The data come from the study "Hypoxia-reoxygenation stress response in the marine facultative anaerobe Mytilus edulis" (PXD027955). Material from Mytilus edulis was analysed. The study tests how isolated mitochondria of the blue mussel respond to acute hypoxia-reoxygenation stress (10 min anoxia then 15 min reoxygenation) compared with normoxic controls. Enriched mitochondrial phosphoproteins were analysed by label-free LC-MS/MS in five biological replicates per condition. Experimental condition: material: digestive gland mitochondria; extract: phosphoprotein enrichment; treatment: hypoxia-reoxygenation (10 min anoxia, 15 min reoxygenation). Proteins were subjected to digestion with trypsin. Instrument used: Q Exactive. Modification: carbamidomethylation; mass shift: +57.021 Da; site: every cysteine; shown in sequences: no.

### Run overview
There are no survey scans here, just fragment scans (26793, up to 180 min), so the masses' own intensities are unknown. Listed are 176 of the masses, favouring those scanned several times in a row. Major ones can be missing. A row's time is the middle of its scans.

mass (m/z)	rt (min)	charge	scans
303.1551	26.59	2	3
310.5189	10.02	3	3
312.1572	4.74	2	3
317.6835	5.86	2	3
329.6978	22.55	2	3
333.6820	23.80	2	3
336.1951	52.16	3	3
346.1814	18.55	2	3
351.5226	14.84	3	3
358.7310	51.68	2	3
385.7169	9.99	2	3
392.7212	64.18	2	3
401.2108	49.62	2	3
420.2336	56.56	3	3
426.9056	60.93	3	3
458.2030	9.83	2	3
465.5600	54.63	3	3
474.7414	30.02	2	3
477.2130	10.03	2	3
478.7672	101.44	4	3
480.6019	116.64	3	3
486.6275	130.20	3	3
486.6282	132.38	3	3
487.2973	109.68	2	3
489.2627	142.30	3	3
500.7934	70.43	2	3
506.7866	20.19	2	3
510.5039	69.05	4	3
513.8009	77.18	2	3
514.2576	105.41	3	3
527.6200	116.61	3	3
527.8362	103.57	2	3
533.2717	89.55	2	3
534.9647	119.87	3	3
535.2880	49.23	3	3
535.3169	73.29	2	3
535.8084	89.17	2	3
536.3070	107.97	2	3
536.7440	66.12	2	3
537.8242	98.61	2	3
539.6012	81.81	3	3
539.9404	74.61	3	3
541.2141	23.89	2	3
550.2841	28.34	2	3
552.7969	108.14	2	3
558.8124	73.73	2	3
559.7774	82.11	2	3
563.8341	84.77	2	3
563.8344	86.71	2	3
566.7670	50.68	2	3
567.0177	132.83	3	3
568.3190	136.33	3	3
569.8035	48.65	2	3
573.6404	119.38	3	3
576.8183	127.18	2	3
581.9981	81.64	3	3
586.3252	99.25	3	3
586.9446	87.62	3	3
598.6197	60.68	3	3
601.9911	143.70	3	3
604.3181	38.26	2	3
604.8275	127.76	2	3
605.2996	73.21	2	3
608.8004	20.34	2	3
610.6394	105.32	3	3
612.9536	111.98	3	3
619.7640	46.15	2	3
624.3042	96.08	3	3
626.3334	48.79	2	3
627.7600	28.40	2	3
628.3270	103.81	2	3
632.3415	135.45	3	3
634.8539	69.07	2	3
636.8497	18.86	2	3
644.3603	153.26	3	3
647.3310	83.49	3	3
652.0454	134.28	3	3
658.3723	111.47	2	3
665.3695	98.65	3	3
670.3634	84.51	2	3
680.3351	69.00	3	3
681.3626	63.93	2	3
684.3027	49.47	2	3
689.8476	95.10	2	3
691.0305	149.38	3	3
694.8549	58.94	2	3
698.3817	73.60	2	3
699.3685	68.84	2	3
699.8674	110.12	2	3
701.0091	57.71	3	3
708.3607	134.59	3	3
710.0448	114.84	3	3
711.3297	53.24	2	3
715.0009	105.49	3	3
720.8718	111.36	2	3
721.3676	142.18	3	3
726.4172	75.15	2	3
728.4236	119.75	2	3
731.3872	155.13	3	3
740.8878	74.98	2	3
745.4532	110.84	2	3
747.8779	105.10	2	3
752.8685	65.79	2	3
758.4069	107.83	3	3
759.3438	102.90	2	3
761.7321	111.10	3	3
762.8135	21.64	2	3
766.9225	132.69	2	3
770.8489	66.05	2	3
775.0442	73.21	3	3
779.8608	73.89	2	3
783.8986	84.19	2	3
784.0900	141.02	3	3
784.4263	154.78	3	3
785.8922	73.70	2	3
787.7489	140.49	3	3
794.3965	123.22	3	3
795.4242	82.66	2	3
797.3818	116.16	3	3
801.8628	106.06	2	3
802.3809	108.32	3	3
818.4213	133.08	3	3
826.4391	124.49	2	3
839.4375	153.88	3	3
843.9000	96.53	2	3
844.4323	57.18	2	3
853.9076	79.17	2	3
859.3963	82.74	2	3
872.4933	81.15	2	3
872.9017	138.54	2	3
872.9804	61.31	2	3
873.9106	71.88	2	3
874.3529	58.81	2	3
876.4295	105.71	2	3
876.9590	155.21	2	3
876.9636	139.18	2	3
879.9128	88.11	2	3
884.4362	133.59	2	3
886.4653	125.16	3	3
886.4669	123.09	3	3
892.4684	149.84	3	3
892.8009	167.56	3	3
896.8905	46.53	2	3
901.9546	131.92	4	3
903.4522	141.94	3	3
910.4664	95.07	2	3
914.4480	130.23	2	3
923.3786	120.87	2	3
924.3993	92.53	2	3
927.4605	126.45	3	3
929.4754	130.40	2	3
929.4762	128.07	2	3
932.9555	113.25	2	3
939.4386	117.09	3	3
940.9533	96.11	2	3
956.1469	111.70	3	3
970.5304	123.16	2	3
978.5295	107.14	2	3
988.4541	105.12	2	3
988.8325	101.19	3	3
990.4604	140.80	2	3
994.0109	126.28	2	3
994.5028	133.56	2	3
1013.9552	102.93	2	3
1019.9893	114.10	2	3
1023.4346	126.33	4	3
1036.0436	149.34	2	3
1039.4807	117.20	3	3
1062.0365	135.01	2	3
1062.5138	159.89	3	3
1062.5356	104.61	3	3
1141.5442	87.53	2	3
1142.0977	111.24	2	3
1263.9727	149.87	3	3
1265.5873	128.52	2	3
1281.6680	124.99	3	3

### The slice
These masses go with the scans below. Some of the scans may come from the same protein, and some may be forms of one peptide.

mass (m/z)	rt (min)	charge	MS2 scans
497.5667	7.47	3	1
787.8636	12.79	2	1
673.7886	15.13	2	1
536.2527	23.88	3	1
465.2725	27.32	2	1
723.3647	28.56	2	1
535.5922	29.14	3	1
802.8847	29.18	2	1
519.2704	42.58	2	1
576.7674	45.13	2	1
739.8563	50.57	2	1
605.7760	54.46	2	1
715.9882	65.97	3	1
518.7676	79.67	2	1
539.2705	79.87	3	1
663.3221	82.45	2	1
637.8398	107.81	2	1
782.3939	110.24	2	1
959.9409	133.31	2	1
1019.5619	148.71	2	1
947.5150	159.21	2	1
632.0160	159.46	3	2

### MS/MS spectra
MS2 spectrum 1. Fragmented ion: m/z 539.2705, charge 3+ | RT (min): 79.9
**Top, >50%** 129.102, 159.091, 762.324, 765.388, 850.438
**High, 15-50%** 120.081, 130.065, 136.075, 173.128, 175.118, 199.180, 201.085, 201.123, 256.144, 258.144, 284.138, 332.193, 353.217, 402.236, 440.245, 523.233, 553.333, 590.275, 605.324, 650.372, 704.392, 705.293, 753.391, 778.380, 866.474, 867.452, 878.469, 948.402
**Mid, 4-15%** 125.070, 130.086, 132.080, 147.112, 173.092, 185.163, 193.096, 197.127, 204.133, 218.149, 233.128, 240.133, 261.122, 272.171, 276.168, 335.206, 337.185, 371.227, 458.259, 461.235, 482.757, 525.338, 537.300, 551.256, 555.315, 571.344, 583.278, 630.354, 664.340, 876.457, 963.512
Top hit: EKLSIPWGDEENAK [99%]
Protein: GNA12 (MEDL_1089, A0A8S3PPU4)
Ion assignments: y1 147.112 | y2 218.149 | y3 332.193 | y4 461.235 | y5 590.275 | y7 762.324 | y8 948.402 | y9²⁺ 523.233 | b2 258.144 | b3 371.227 | b4 458.259 | b5 571.344 | y1-H2O 129.102 | y1-NH3 130.086 | y2-NH3 201.123 | b2-H2O 240.133 | b3-H2O 353.217 | b4-H2O 440.245 | b5-H2O 553.333 | imm. W 159.091

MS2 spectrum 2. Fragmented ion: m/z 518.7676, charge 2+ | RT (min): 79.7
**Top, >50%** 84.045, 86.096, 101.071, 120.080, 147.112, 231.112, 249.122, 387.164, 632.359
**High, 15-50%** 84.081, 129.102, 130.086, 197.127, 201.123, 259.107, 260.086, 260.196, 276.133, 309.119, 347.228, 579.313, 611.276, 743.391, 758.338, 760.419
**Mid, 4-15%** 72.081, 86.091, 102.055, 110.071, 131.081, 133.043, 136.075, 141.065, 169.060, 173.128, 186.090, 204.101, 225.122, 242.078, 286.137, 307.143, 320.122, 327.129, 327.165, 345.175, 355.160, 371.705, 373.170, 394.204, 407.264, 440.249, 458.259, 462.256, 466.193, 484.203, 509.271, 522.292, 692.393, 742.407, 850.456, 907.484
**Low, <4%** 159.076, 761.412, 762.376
Top hit: EFQLGDSLK [99%]
Protein: GNA12 (MEDL_1089, A0A8S3PPU4)
Ion assignments: y1 147.112 | y2 260.196 | y3 347.228 | y4 462.256 | y6 632.359 | y7 760.419 | y8 907.484 | y1-H2O 129.102 | y1-NH3 130.086 | y7-H2O 742.407 | y7-NH3 743.391 | y7-H2O²⁺ 371.705 | b2-H2O 259.107 | b3-H2O 387.164 | a1 102.055 | a2 249.122 | internal-SL-CO 173.128 | internal-SL 201.123 | internal-GDS-H2O 242.078 | internal-GDS 260.086 | internal-FQ 276.133 | internal-LGD 286.137 | internal-LGDS 373.170 | imm. E-H2O 84.045 | imm. K-NH3 84.081 | imm. L/I 86.096 | imm. Q 101.071 | imm. F 120.080

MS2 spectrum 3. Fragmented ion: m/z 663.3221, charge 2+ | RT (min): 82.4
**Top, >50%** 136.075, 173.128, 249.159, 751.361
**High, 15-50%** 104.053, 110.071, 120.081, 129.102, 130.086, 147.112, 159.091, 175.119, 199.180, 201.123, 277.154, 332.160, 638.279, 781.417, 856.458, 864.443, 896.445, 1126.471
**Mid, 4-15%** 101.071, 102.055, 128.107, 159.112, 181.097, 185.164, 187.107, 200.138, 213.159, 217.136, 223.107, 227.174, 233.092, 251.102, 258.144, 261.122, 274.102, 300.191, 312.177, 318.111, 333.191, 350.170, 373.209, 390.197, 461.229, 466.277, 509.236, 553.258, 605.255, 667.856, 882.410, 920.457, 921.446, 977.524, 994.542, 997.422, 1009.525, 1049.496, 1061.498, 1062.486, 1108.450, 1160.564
Top hit: YIEPM[+15.9949]TELWK [90%]
Protein: GNA12 (MEDL_1089, A0A8S3PPU4)
Ion assignments: y1 147.112 | y2 333.191 | y7 920.457 | y8 1049.496 | b2 277.154 | y1-H2O 129.102 | y1-NH3 130.086 | y7-CH4SO 856.458 | a2 249.159 | imm. E 102.055 | imm. M 104.053 | imm. Y 136.075 | imm. W 159.091

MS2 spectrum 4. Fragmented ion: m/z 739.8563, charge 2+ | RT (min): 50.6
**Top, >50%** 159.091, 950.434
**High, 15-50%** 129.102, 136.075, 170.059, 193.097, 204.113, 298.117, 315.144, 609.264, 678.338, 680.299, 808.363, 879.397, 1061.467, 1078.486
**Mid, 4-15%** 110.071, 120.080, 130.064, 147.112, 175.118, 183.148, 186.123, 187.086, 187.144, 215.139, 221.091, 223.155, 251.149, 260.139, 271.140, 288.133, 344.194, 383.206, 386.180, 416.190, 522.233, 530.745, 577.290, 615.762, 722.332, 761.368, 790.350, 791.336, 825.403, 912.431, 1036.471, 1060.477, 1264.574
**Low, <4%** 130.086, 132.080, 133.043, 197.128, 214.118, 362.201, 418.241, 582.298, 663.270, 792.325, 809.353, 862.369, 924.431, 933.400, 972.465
Top hit: LTWQAAQASCQSK [99%]
Protein: MRC (MEDL_36168, A0A8S3SR80)
Ion assignments: y1 147.112 | y3 362.201 | y4 522.233 | y5 609.264 | y6 680.299 | y7 808.363 | y8 879.397 | y9 950.434 | y10 1078.486 | y11 1264.574 | b2 215.139 | y1-H2O 129.102 | y1-NH3 130.086 | y3-H2O 344.194 | y6-NH3 663.270 | y7-H2O 790.350 | y7-NH3 791.336 | y8-NH3 862.369 | y9-NH3 933.400 | y10-H2O 1060.477 | y10-NH3 1061.467 | y10-H2O²⁺ 530.745 | b2-H2O 197.128 | b3-H2O 383.206 | b5-H2O 582.298 | a2 187.144 | internal-TW-CO 260.139 | internal-QAA 271.140 | internal-TW 288.133 | internal-WQ 315.144 | internal-WQA 386.180 | internal-TWQ 416.190 | imm. C(cam) 133.043 | imm. W 159.091

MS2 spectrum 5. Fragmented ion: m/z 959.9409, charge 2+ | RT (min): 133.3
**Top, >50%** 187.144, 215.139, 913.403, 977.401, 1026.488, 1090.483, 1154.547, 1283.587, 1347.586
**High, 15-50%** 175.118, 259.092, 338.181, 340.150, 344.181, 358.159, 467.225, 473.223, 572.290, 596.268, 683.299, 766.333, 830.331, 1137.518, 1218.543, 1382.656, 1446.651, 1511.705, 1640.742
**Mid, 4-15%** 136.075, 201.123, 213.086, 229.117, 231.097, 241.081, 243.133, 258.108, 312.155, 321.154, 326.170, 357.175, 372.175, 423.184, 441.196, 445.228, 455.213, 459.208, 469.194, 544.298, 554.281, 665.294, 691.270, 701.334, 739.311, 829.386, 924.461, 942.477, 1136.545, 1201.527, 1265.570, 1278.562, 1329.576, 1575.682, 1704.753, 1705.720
Top hit: TLEEVEQLFM[+15.9949]SEEYR [99%]
Protein: SLC2A13 (MEDL_59135, A0A8S3UP25)
Ion assignments: y1 175.118 | y2 338.181 | y3 467.225 | y4 596.268 | y5 683.299 | y6 830.331 | y7 977.401 | y8 1090.483 | y9 1218.543 | y10 1347.586 | y11 1446.651 | y12 1575.682 | y13 1704.753 | b2 215.139 | b3 344.181 | b4 473.223 | b5 572.290 | b6 701.334 | b7 829.386 | b8 942.477 | y2-NH3 321.154 | y5-H2O 665.294 | y6-CH4SO 766.333 | y7-CH4SO 913.403 | y8-CH4SO 1026.488 | y9-CH4SO 1154.547 | y9-NH3 1201.527 | y10-CH4SO 1283.587 | y10-H2O 1329.576 | y11-CH4SO 1382.656 | y12-CH4SO 1511.705 | y13-CH4SO 1640.742 | b3-H2O 326.170 | b4-H2O 455.213 | b5-H2O 554.281 | b8-H2O 924.461 | a2 187.144 | a4 445.228 | a5 544.298 | internal-EV-CO 201.123 | internal-EV 229.117 | internal-EE-CO 231.097 | internal-EE-H2O 241.081 | internal-LE 243.133 | internal-EQ 258.108 | internal-EE 259.092 | internal-EEV-H2O 340.150 | internal-VEQ 357.175 | internal-EEV 358.159 | internal-LEE 372.175 | imm. Y 136.075

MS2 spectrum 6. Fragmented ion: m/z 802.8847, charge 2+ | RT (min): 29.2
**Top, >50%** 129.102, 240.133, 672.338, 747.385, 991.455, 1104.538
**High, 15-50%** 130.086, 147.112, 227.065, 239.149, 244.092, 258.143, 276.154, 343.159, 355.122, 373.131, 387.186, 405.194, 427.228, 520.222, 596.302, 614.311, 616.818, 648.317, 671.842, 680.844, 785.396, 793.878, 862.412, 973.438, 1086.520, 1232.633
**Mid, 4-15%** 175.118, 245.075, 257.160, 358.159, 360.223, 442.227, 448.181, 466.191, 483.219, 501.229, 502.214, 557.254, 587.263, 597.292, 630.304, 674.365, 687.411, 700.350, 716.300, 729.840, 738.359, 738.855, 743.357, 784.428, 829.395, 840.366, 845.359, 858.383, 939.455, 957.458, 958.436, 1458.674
Top hit: EDQKIEDVKDEEK [99%]
Protein: NAD-dependent epimerase/dehydratase domain-containing protein (MEDL_32712, A0A8S3SEA7)
Ion assignments: y1 147.112 | y2 276.154 | y3 405.194 | y4 520.222 | y5 648.317 | y6 747.385 | y7 862.412 | y8 991.455 | y9 1104.538 | y10 1232.633 | y10²⁺ 616.818 | y11²⁺ 680.844 | y12²⁺ 738.359 | b2 245.075 | b3 373.131 | b4 501.229 | b5 614.311 | b6 743.357 | b7 858.383 | b8 957.458 | b12 1458.674 | b12²⁺ 729.840 | y1-H2O 129.102 | y1-NH3 130.086 | y2-H2O 258.143 | y3-H2O 387.186 | y4-H2O 502.214 | y5-H2O 630.304 | y8-H2O 973.438 | y9-H2O 1086.520 | y11-H2O²⁺ 671.842 | y11-NH3²⁺ 672.338 | b2-H2O 227.065 | b3-H2O 355.122 | b4-H2O 483.219 | b5-H2O 596.302 | b5-NH3 597.292 | b7-H2O 840.366 | parent-H2O²⁺ 793.878 | internal-DQ 244.092 | internal-QK 257.160 | internal-IED 358.159 | y12²⁺ M+1 738.855

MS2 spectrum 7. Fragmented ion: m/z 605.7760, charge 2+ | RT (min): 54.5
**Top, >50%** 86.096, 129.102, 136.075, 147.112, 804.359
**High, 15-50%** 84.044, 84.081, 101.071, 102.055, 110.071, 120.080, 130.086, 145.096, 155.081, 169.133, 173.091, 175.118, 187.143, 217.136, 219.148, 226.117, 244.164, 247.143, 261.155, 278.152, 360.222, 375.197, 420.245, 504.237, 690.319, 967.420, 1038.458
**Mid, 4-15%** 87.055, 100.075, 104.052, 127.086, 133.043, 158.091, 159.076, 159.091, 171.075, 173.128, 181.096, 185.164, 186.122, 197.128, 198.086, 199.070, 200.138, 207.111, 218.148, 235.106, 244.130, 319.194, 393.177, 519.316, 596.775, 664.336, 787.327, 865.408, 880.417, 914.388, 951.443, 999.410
Top hit: ATAYNWEAER [99%]
Protein: Phosphatidylserine synthase (MEDL_39471, A0A8S3SZ27)
Ion assignments: y1 175.118 | y3 375.197 | y4 504.237 | y5 690.319 | y6 804.359 | y7 967.420 | y8 1038.458 | b2 173.091 | b3 244.130 | y1-NH3 158.091 | y6-NH3 787.327 | b2-H2O 155.081 | b3-H2O 226.117 | a2 145.096 | parent-H2O²⁺ 596.775 | imm. E-H2O 84.044 | imm. N 87.055 | imm. E 102.055 | imm. Y 136.075 | imm. W 159.091

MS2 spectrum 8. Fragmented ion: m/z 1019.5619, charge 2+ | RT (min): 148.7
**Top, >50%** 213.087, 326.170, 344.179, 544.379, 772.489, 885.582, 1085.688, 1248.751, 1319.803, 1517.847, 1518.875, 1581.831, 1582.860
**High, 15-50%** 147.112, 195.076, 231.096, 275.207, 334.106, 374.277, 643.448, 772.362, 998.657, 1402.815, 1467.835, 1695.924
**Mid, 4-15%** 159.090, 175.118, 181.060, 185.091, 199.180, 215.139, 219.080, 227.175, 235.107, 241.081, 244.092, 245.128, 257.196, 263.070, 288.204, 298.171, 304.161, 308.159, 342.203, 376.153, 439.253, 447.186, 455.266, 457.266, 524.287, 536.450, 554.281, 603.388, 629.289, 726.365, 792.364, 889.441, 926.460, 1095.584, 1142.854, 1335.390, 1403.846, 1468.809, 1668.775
Top hit: ETLIDM[+15.9949]AYSLIEVGLVKK [99%]
Protein: NAD-dependent epimerase/dehydratase domain-containing protein (MEDL_32712, A0A8S3SEA7)
Ion assignments: y1 147.112 | y2 275.207 | y3 374.277 | y5 544.379 | y6 643.448 | y7 772.489 | y9 998.657 | y10 1085.688 | y11 1248.751 | b2 231.096 | b3 344.179 | b4 457.266 | y2-H2O 257.196 | y13-CH4SO 1402.815 | y14-CH4SO 1517.847 | b2-H2O 213.087 | b3-H2O 326.170 | b4-H2O 439.253 | b5-H2O 554.281 | b7-CH4SO 726.365 | internal-LI-CO 199.180 | internal-TL 215.139 | internal-M[+15.9949]A 219.080 | internal-LI 227.175 | internal-AY 235.107 | internal-DM[+15.9949] 263.070 | internal-DM[+15.9949]A 334.106 | internal-LID 342.203 | internal-IDM[+15.9949] 376.153 | internal-IDM[+15.9949]A 447.186

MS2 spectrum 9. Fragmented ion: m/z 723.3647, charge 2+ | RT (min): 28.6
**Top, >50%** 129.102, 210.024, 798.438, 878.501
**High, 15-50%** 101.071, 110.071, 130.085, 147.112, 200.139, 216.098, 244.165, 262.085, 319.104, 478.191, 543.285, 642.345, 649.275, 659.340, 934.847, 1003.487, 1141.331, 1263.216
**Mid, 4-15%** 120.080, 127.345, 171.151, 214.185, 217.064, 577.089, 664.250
Top hit: M[+15.9949]NGQTVGVVGNQPK selected as M+1 [99%]
Protein: Propionyl-CoA carboxylase beta chain, mitochondrial (MEDL_20582, A0A8S3RGT7)
Ion assignments: y1 147.112 | y2 244.165 | y5 543.285 | y6 642.345 | y8 798.438 | b2 262.085 | b3 319.104 | y1-H2O 129.102 | y1-NH3 130.085 | imm. Q 101.071

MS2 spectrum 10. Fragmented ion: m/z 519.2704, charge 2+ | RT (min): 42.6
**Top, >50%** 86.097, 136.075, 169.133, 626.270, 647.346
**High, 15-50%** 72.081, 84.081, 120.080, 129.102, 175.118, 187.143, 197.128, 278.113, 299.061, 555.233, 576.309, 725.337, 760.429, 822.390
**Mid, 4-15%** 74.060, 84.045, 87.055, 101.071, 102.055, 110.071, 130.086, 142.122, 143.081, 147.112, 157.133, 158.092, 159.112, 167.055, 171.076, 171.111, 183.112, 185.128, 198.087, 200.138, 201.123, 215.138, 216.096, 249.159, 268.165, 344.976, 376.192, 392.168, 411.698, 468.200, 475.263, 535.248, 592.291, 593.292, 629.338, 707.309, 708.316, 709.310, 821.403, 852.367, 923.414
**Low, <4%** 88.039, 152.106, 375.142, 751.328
Top hit: GGYLATVNSR [99%]
Protein: MRC (MEDL_36168, A0A8S3SR80)
Ion assignments: y1 175.118 | y3 376.192 | y4 475.263 | y5 576.309 | y6 647.346 | y7 760.429 | b3 278.113 | y1-NH3 158.092 | y6-H2O 629.338 | a2 87.055 | imm. V 72.081 | imm. T 74.060 | imm. L/I 86.097 | imm. Y 136.075

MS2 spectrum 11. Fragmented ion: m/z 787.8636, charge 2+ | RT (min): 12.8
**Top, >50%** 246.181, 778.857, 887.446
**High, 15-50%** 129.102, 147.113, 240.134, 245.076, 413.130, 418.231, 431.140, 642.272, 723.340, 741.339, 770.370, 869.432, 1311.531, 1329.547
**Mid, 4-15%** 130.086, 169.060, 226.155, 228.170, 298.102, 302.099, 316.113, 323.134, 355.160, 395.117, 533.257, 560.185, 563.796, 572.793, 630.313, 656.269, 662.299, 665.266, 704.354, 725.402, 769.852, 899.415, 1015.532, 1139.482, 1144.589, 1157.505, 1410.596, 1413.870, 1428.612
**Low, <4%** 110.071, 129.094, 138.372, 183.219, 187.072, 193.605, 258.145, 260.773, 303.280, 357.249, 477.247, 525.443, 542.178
Top hit: EGEDEKPKEN[+0.9840]GDVK [99%]
Protein: NAD-dependent epimerase/dehydratase domain-containing protein (MEDL_32712, A0A8S3SEA7)
Ion assignments: y1 147.113 | y2 246.181 | y4 418.231 | y5 533.257 | y6 662.299 | y8 887.446 | y9 1015.532 | y10 1144.589 | y10²⁺ 572.793 | y11²⁺ 630.313 | y13²⁺ 723.340 | b2 187.072 | b3 316.113 | b4 431.140 | b5 560.185 | b10 1157.505 | b12 1329.547 | b12²⁺ 665.266 | b13 1428.612 | y1-H2O 129.102 | y1-NH3 130.086 | y2-H2O 228.170 | y8-H2O 869.432 | y10-H2O²⁺ 563.796 | b2-H2O 169.060 | b3-H2O 298.102 | b4-H2O 413.130 | b5-H2O 542.178 | b10-H2O 1139.482 | b12-H2O 1311.531 | b12-H2O²⁺ 656.269 | b13-H2O 1410.596 | parent-H2O²⁺ 778.857 | internal-KP 226.155 | internal-EK-H2O 240.134 | internal-ED 245.076 | internal-EK 258.145 | internal-GED 302.099 | internal-PKEN[+0.9840]GD 642.272

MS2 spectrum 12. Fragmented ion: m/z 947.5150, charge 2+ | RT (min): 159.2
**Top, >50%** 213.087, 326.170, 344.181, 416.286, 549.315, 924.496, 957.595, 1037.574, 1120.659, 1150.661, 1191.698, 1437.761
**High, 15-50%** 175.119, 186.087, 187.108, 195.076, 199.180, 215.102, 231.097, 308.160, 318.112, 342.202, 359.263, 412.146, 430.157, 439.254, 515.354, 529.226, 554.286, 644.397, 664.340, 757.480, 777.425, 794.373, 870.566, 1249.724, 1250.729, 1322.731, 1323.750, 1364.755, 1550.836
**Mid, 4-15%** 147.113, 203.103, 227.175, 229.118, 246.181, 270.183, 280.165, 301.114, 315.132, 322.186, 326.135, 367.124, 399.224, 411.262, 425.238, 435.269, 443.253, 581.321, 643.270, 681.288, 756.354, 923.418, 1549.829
Against scan 8, the neutral mass is about 144.09 Da lighter. The peaks in common include scan 8's b2, b3 and y1.
Top hit: ETLIDMAYSLIEVGLVK [99%]
Protein: NAD-dependent epimerase/dehydratase domain-containing protein (MEDL_32712, A0A8S3SEA7)
Ion assignments: y1 147.113 | y2 246.181 | y3 359.263 | y4 416.286 | y5 515.354 | y6 644.397 | y7 757.480 | y8 870.566 | y9 957.595 | y10 1120.659 | y11 1191.698 | y12 1322.731 | y13 1437.761 | y14 1550.836 | b2 231.097 | b3 344.181 | b2-H2O 213.087 | b3-H2O 326.170 | b4-H2O 439.254 | b5-H2O 554.286 | b7-H2O 756.354 | a2 203.103 | internal-LI-CO 199.180 | internal-LI 227.175 | internal-ID 229.118 | internal-VGL 270.183 | internal-DMA 318.112 | internal-LID 342.202 | internal-IEVG 399.224 | internal-TLID 443.253
Likely co-fragmented peptide: DVEGQDVLLFIDNIFR [z=2] - y1 175.119 | b2 215.102 | y2 322.186 | y3 435.269 | b5 529.226 | y4 549.315 | y5 664.340 | y6 777.425 | y7 924.496 | y8 1037.574 | y9 1150.661 | y10 1249.724 | y11 1364.755 | y13 1549.829

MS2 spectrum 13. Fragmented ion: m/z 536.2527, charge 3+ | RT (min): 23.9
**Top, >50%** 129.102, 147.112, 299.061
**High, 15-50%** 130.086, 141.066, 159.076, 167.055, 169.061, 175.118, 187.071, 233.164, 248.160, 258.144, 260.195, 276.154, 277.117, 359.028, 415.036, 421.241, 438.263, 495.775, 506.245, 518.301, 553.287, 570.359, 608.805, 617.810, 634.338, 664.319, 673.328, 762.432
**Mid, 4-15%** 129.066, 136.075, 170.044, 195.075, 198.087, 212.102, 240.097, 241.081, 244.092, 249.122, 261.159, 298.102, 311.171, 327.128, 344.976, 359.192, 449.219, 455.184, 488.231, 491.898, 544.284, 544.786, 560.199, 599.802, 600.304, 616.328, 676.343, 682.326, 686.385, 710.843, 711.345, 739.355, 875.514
Top hit: EGGEEDDLKKEETK [99%]
Protein: NAD-dependent epimerase/dehydratase domain-containing protein (MEDL_32712, A0A8S3SEA7)
Ion assignments: y1 147.112 | y2 248.160 | y4 506.245 | y5 634.338 | y6 762.432 | y7 875.514 | y7²⁺ 438.263 | y8²⁺ 495.775 | y9²⁺ 553.287 | y10²⁺ 617.810 | y11²⁺ 682.326 | y12²⁺ 710.843 | y13²⁺ 739.355 | b2 187.071 | b3 244.092 | y1-H2O 129.102 | y1-NH3 130.086 | y3-H2O 359.192 | y4-H2O 488.231 | y5-H2O 616.328 | y9-H2O²⁺ 544.284 | y10-H2O²⁺ 608.805 | y11-H2O²⁺ 673.328 | b2-H2O 169.061 | a2 159.076 | internal-KE 258.144 | y9-H2O²⁺ M+1 544.786 | y12²⁺ M+1 711.345

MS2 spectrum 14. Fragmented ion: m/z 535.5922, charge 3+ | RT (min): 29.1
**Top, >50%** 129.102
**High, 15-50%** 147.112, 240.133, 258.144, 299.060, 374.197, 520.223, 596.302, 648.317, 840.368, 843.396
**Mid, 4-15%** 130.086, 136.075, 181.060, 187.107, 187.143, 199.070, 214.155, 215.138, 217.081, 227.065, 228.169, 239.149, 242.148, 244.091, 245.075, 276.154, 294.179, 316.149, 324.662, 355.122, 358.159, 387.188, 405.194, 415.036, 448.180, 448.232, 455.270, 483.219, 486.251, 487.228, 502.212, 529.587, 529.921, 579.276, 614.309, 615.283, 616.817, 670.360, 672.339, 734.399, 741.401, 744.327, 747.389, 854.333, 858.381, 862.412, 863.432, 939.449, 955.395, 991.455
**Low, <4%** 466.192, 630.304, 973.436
Same neutral mass as scan 6, at another charge and at about the same time. Recurring here: scan 6's y2, y3, y4, y5, y6, y7, y8 and y10²⁺.
Top hit: EDQKIEDVKDEEK [99%]
Protein: NAD-dependent epimerase/dehydratase domain-containing protein (MEDL_32712, A0A8S3SEA7)
Ion assignments: y1 147.112 | y2 276.154 | y3 405.194 | y4 520.223 | y5 648.317 | y5²⁺ 324.662 | y6 747.389 | y6²⁺ 374.197 | y7 862.412 | y8 991.455 | y10²⁺ 616.817 | b2 245.075 | b5 614.309 | b7 858.381 | y1-H2O 129.102 | y1-NH3 130.086 | y2-H2O 258.144 | y3-H2O 387.188 | y4-H2O 502.212 | y5-H2O 630.304 | y5-NH3²⁺ 316.149 | y8-H2O 973.436 | y8-H2O²⁺ 487.228 | y11-NH3²⁺ 672.339 | b2-H2O 227.065 | b3-H2O 355.122 | b4-H2O 483.219 | b5-H2O 596.302 | b7-H2O 840.368 | a2 217.081 | parent-H2O³⁺ 529.587 | parent-NH3³⁺ 529.921 | internal-VK 228.169 | internal-DQ 244.091 | internal-IED 358.159 | internal-KIED 486.251

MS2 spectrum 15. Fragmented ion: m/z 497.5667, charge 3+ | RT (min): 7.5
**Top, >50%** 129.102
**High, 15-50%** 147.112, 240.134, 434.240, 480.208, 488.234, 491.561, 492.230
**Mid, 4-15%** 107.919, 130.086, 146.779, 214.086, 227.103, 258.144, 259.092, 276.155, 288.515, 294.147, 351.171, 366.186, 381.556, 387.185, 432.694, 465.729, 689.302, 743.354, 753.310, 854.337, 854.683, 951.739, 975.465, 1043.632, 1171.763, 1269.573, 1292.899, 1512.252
Top hit: EEKEPEEKSEEK [99%]
Protein: NAD-dependent epimerase/dehydratase domain-containing protein (MEDL_32712, A0A8S3SEA7)
Ion assignments: y1 147.112 | y2 276.155 | y4 492.230 | y8 975.465 | y8²⁺ 488.234 | b2 259.092 | b3 387.185 | y1-H2O 129.102 | y1-NH3 130.086 | y2-H2O 258.144 | b7-NH3 854.337 | parent-H2O³⁺ 491.561

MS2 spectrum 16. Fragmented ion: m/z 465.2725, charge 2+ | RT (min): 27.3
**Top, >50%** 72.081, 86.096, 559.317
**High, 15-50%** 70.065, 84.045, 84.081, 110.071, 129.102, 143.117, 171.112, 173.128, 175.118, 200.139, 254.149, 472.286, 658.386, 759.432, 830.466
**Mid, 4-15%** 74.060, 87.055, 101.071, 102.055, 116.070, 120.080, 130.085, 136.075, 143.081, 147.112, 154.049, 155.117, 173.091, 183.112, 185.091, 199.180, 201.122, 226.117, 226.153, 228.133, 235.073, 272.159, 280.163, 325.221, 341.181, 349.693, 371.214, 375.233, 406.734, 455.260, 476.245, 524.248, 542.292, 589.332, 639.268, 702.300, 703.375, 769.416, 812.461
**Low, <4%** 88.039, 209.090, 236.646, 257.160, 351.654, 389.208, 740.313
Top hit: VATVSPTVR [99%]
Protein: MALT1 (MEDL_16450, A0A8S3QXJ7)
Ion assignments: y1 175.118 | y3 375.233 | y4 472.286 | y4²⁺ 236.646 | y5 559.317 | y5²⁺ 280.163 | y6 658.386 | y7 759.432 | y8 830.466 | b2 171.112 | b3 272.159 | y2-NH3 257.160 | y4-NH3 455.260 | y4-NH3²⁺ 228.133 | y5-NH3 542.292 | y7-H2O²⁺ 371.214 | y8-H2O 812.461 | y8-H2O²⁺ 406.734 | b3-H2O 254.149 | a2 143.117 | internal-AT 173.091 | internal-TV-CO 173.128 | internal-TV-H2O 183.112 | internal-SP 185.091 | internal-TV 201.122 | imm. P 70.065 | imm. V 72.081 | imm. T 74.060

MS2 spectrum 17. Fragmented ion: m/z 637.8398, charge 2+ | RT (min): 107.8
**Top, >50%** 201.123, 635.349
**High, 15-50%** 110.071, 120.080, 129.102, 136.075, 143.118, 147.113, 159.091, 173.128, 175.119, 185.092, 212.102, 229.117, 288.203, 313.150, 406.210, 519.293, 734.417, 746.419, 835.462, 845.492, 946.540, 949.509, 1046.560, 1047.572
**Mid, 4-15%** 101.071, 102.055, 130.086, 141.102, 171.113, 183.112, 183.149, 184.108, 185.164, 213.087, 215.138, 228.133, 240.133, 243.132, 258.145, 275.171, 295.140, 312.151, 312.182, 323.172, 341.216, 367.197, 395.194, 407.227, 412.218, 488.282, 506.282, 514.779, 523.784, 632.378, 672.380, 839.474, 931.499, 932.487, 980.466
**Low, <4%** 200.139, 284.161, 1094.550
Top hit: IDPNTVFAEIR [99%]
Protein: non-specific serine/threonine protein kinase (MEDL_40619, A0A8S3TA27)
Ion assignments: y1 175.119 | y2 288.203 | y4 488.282 | y5 635.349 | y6 734.417 | y7 835.462 | y8 949.509 | y9 1046.560 | y9²⁺ 523.784 | b2 229.117 | y8-H2O 931.499 | y8-NH3 932.487 | y9-H2O²⁺ 514.779 | a2 201.123 | internal-PN-CO 184.108 | internal-DP-CO 185.092 | internal-PN 212.102 | internal-DP 213.087 | internal-EI-CO 215.138 | internal-EI 243.132 | internal-PNT-H2O 295.140 | internal-PNT 313.150 | internal-PNTV 412.218 | imm. E 102.055 | imm. F 120.080 | y9 M+1 1047.572
Likely co-fragmented peptide: DLTTVNLLMQK [z=2] - y1 147.113 | y2 275.171 | y3 406.210 | y4 519.293 | y5 632.378 | y6 746.419 | y7 845.492 | y8 946.540

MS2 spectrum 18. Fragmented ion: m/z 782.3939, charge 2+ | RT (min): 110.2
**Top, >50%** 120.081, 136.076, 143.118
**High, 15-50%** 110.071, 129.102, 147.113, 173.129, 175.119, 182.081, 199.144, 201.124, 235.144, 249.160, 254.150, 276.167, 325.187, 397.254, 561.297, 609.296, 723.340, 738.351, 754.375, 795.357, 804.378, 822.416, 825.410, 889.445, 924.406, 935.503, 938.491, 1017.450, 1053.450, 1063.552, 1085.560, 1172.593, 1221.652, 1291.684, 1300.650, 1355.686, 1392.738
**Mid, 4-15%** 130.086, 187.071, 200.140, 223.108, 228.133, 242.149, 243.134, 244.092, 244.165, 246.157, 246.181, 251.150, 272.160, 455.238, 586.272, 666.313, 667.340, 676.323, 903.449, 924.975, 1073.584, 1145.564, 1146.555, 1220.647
Top hit: YVQSFLASYIDTR selected as M+1 [99%]
Protein: MRC (MEDL_36168, A0A8S3SR80)
Ion assignments: y1 175.119 | y2 276.167 | y5 667.340 | y6 754.375 | y7 825.410 | y8 938.491 | y9 1085.560 | y11 1300.650 | b10 1172.593 | a2 235.144 | internal-LAS-H2O 254.150 | internal-LAS 272.160 | imm. F 120.081 | imm. Y 136.076

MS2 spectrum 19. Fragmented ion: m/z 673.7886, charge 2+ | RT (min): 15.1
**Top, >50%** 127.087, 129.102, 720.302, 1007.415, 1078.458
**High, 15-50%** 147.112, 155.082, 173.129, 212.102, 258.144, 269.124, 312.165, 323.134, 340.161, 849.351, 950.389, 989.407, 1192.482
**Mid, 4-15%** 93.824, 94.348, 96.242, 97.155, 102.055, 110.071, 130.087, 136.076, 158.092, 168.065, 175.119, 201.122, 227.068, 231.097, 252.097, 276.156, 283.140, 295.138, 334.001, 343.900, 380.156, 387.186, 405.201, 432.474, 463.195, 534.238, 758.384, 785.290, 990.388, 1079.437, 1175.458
Top hit: GPNAGTEGEEEEK [99%]
Protein: NAD-dependent epimerase/dehydratase domain-containing protein (MEDL_32712, A0A8S3SEA7)
Ion assignments: y1 147.112 | y2 276.156 | y3 405.201 | y4 534.238 | y6 720.302 | y7 849.351 | y8 950.389 | y9 1007.415 | y10 1078.458 | y11 1192.482 | b2 155.082 | b3 269.124 | b4 340.161 | y1-H2O 129.102 | y1-NH3 130.087 | y2-H2O 258.144 | y3-H2O 387.186 | y9-H2O 989.407 | y9-NH3 990.388 | y11-NH3 1175.458 | b3-NH3 252.097 | b4-NH3 323.134 | b5-NH3 380.156 | a2 127.087 | a4 312.165 | internal-PN 212.102 | internal-TE 231.097 | internal-PNA 283.140 | imm. E 102.055

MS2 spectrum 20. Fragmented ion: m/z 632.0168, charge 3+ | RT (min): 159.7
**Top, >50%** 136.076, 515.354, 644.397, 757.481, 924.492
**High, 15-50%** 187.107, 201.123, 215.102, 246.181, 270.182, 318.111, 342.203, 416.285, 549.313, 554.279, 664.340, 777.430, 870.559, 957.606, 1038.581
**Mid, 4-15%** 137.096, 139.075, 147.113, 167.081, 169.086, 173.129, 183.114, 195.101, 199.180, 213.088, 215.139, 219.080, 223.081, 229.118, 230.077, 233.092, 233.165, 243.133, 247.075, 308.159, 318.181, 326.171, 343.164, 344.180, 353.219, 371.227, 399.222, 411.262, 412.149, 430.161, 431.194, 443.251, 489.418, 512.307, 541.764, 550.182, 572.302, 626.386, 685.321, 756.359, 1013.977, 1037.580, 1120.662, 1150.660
The same neutral mass as scan 12, at another charge. The peaks in common include scan 12's y2, y4, y5, y6, y7, y8, y9 and y10.
Top hit: ETLIDMAYSLIEVGLVK [90%]
Protein: NAD-dependent epimerase/dehydratase domain-containing protein (MEDL_32712, A0A8S3SEA7)
Ion assignments: y1 147.113 | y2 246.181 | y4 416.285 | y5 515.354 | y6 644.397 | y7 757.481 | y8 870.559 | y9 957.606 | y10 1120.662 | b3 344.180 | y6-H2O 626.386 | b2-H2O 213.088 | b3-H2O 326.171 | b5-H2O 554.279 | b6-H2O 685.321 | b7-H2O 756.359 | internal-SL-CO 173.129 | internal-SL-H2O 183.114 | internal-SL 201.123 | internal-TL 215.139 | internal-DM-CO 219.080 | internal-ID 229.118 | internal-IE 243.133 | internal-DM 247.075 | internal-VGL 270.182 | internal-DMA 318.111 | internal-LID 342.203 | internal-IEVG 399.222 | internal-IDMA 431.194 | internal-TLID 443.251 | imm. Y 136.076
Likely co-fragmented peptide: DVEGQDVLLFIDNIFR [z=3] - b2 215.102 | y4 549.313 | y5 664.340 | y6 777.430 | y7 924.492 | y8 1037.580 | y9 1150.660

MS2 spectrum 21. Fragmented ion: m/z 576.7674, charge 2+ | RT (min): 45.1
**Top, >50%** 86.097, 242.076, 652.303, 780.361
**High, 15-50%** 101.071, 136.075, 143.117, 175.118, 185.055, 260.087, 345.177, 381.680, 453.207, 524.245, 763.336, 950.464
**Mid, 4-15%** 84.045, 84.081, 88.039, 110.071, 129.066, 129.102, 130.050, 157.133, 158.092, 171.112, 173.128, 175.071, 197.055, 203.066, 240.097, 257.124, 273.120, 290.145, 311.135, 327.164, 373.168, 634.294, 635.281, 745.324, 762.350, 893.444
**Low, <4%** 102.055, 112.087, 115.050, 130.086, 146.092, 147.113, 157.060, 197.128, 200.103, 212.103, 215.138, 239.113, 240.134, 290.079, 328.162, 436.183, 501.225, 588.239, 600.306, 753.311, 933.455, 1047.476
Top hit: DSGIQQAYDR [99%]
Protein: GNA12 (MEDL_1089, A0A8S3PPU4)
Ion assignments: y1 175.118 | y2 290.145 | y3 453.207 | y4 524.245 | y5 652.303 | y6 780.361 | y7 893.444 | y8 950.464 | b2 203.066 | b3 260.087 | b4 373.168 | b5 501.225 | y1-NH3 158.092 | y2-NH3 273.120 | y3-NH3 436.183 | y5-H2O 634.294 | y5-NH3 635.281 | y6-H2O 762.350 | y6-NH3 763.336 | y6-H2O²⁺ 381.680 | b2-H2O 185.055 | b3-H2O 242.076 | a1 88.039 | a2 175.071 | a4 345.177 | internal-GI-CO 143.117 | internal-GI 171.112 | internal-QA 200.103 | internal-QQ 257.124 | internal-QQA 328.162 | imm. Q-NH3 84.045 | imm. L/I 86.097 | imm. Q 101.071 | imm. R-NH3 112.087 | imm. Y 136.075

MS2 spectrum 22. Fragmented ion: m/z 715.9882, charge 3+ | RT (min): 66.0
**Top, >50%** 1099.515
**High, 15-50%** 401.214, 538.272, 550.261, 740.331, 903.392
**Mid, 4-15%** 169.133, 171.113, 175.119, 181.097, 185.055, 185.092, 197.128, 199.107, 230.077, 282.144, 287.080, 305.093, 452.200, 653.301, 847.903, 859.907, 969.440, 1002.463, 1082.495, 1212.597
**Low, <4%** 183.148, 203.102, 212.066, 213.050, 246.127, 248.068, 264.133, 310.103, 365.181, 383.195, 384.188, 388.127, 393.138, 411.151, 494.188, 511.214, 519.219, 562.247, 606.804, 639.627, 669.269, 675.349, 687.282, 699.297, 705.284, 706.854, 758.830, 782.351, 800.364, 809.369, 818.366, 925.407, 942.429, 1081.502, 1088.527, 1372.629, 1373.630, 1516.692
Top hit: DNPTTTGSCLPVYSDHPER [99%]
Protein: SLC2A13 (MEDL_59135, A0A8S3UP25)
Ion assignments: y1 175.119 | y3 401.214 | y4 538.272 | y5 653.301 | y6 740.331 | y7 903.392 | y7²⁺ 452.200 | y8 1002.463 | y9 1099.515 | y9²⁺ 550.261 | y10 1212.597 | y10²⁺ 606.804 | y11 1372.629 | y13 1516.692 | y14²⁺ 809.369 | y17³⁺ 639.627 | b2 230.077 | y3-NH3 384.188 | y9-H2O 1081.502 | y9-NH3 1082.495 | y14-H2O²⁺ 800.364 | b2-H2O 212.066 | b2-NH3 213.050 | b3-NH3 310.103 | b4-NH3 411.151 | b5-H2O 511.214 | internal-PV-CO 169.133 | internal-PT-CO 171.113 | internal-PT-H2O 181.097 | internal-TT-H2O 185.092 | internal-PV 197.128 | internal-PT 199.107 | internal-TT 203.102 | internal-SC 248.068 | internal-GSC-H2O 287.080 | internal-GSC 305.093 | internal-PVYSD 562.247 | y11 M+1 1373.630

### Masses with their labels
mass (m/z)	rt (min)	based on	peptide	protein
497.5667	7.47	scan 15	EEKEPEEKSEEK	NAD-dependent epimerase/dehydratase domain-containing protein (A0A8S3SEA7)
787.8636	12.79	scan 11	EGEDEKPKEN[+0.9840]GDVK	NAD-dependent epimerase/dehydratase domain-containing protein (A0A8S3SEA7)
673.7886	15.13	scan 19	GPNAGTEGEEEEK	NAD-dependent epimerase/dehydratase domain-containing protein (A0A8S3SEA7)
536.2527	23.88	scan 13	EGGEEDDLKKEETK	NAD-dependent epimerase/dehydratase domain-containing protein (A0A8S3SEA7)
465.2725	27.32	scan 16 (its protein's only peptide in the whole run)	VATVSPTVR	MALT1 (A0A8S3QXJ7) (rests on one peptide)
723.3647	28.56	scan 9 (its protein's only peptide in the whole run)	M[+15.9949]NGQTVGVVGNQPK selected as M+1	Propionyl-CoA carboxylase beta chain, mitochondrial (A0A8S3RGT7) (rests on one peptide)
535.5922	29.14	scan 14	EDQKIEDVKDEEK	NAD-dependent epimerase/dehydratase domain-containing protein (A0A8S3SEA7)
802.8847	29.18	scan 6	EDQKIEDVKDEEK	NAD-dependent epimerase/dehydratase domain-containing protein (A0A8S3SEA7)
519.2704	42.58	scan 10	GGYLATVNSR	MRC (A0A8S3SR80)
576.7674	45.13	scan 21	DSGIQQAYDR	GNA12 (A0A8S3PPU4)
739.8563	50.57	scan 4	LTWQAAQASCQSK	MRC (A0A8S3SR80)
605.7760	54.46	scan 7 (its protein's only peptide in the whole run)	ATAYNWEAER	Phosphatidylserine synthase (A0A8S3SZ27) (rests on one peptide)
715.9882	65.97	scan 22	DNPTTTGSCLPVYSDHPER	SLC2A13 (A0A8S3UP25)
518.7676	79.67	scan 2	EFQLGDSLK	GNA12 (A0A8S3PPU4)
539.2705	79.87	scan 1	EKLSIPWGDEENAK	GNA12 (A0A8S3PPU4)
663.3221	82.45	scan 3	YIEPM[+15.9949]TELWK	GNA12 (A0A8S3PPU4)
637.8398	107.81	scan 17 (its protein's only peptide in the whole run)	IDPNTVFAEIR	non-specific serine/threonine protein kinase (A0A8S3TA27) (rests on one peptide)
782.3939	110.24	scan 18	YVQSFLASYIDTR selected as M+1	MRC (A0A8S3SR80)
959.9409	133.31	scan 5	TLEEVEQLFM[+15.9949]SEEYR	SLC2A13 (A0A8S3UP25)
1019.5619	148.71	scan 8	ETLIDM[+15.9949]AYSLIEVGLVKK	NAD-dependent epimerase/dehydratase domain-containing protein (A0A8S3SEA7)
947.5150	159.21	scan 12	ETLIDMAYSLIEVGLVK	NAD-dependent epimerase/dehydratase domain-containing protein (A0A8S3SEA7)
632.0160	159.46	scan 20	ETLIDMAYSLIEVGLVK	NAD-dependent epimerase/dehydratase domain-containing protein (A0A8S3SEA7)

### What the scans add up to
- Scans 1, 2, 3 and 21: 4 peptides of GNA12 (MEDL_1089, A0A8S3PPU4). These scans cover residues 94-107, 129-148 and 151-159 of its 288 residues.
- Scans 4, 10 and 18: 3 peptides of MRC (MEDL_36168, A0A8S3SR80). These scans cover residues 91-100, 232-244 and 256-268 of its 1030 residues.
- Scans 5 and 22: 2 peptides of SLC2A13 (MEDL_59135, A0A8S3UP25). These scans cover residues 73-91 and 225-239 of its 261 residues.
- Scans 6, 8, 11, 12, 13, 14, 15, 19 and 20: 7 peptides of NAD-dependent epimerase/dehydratase domain-containing protein (MEDL_32712, A0A8S3SEA7). These scans cover residues 334-351, 357-369, 377-417 and 419-430 of its 450 residues.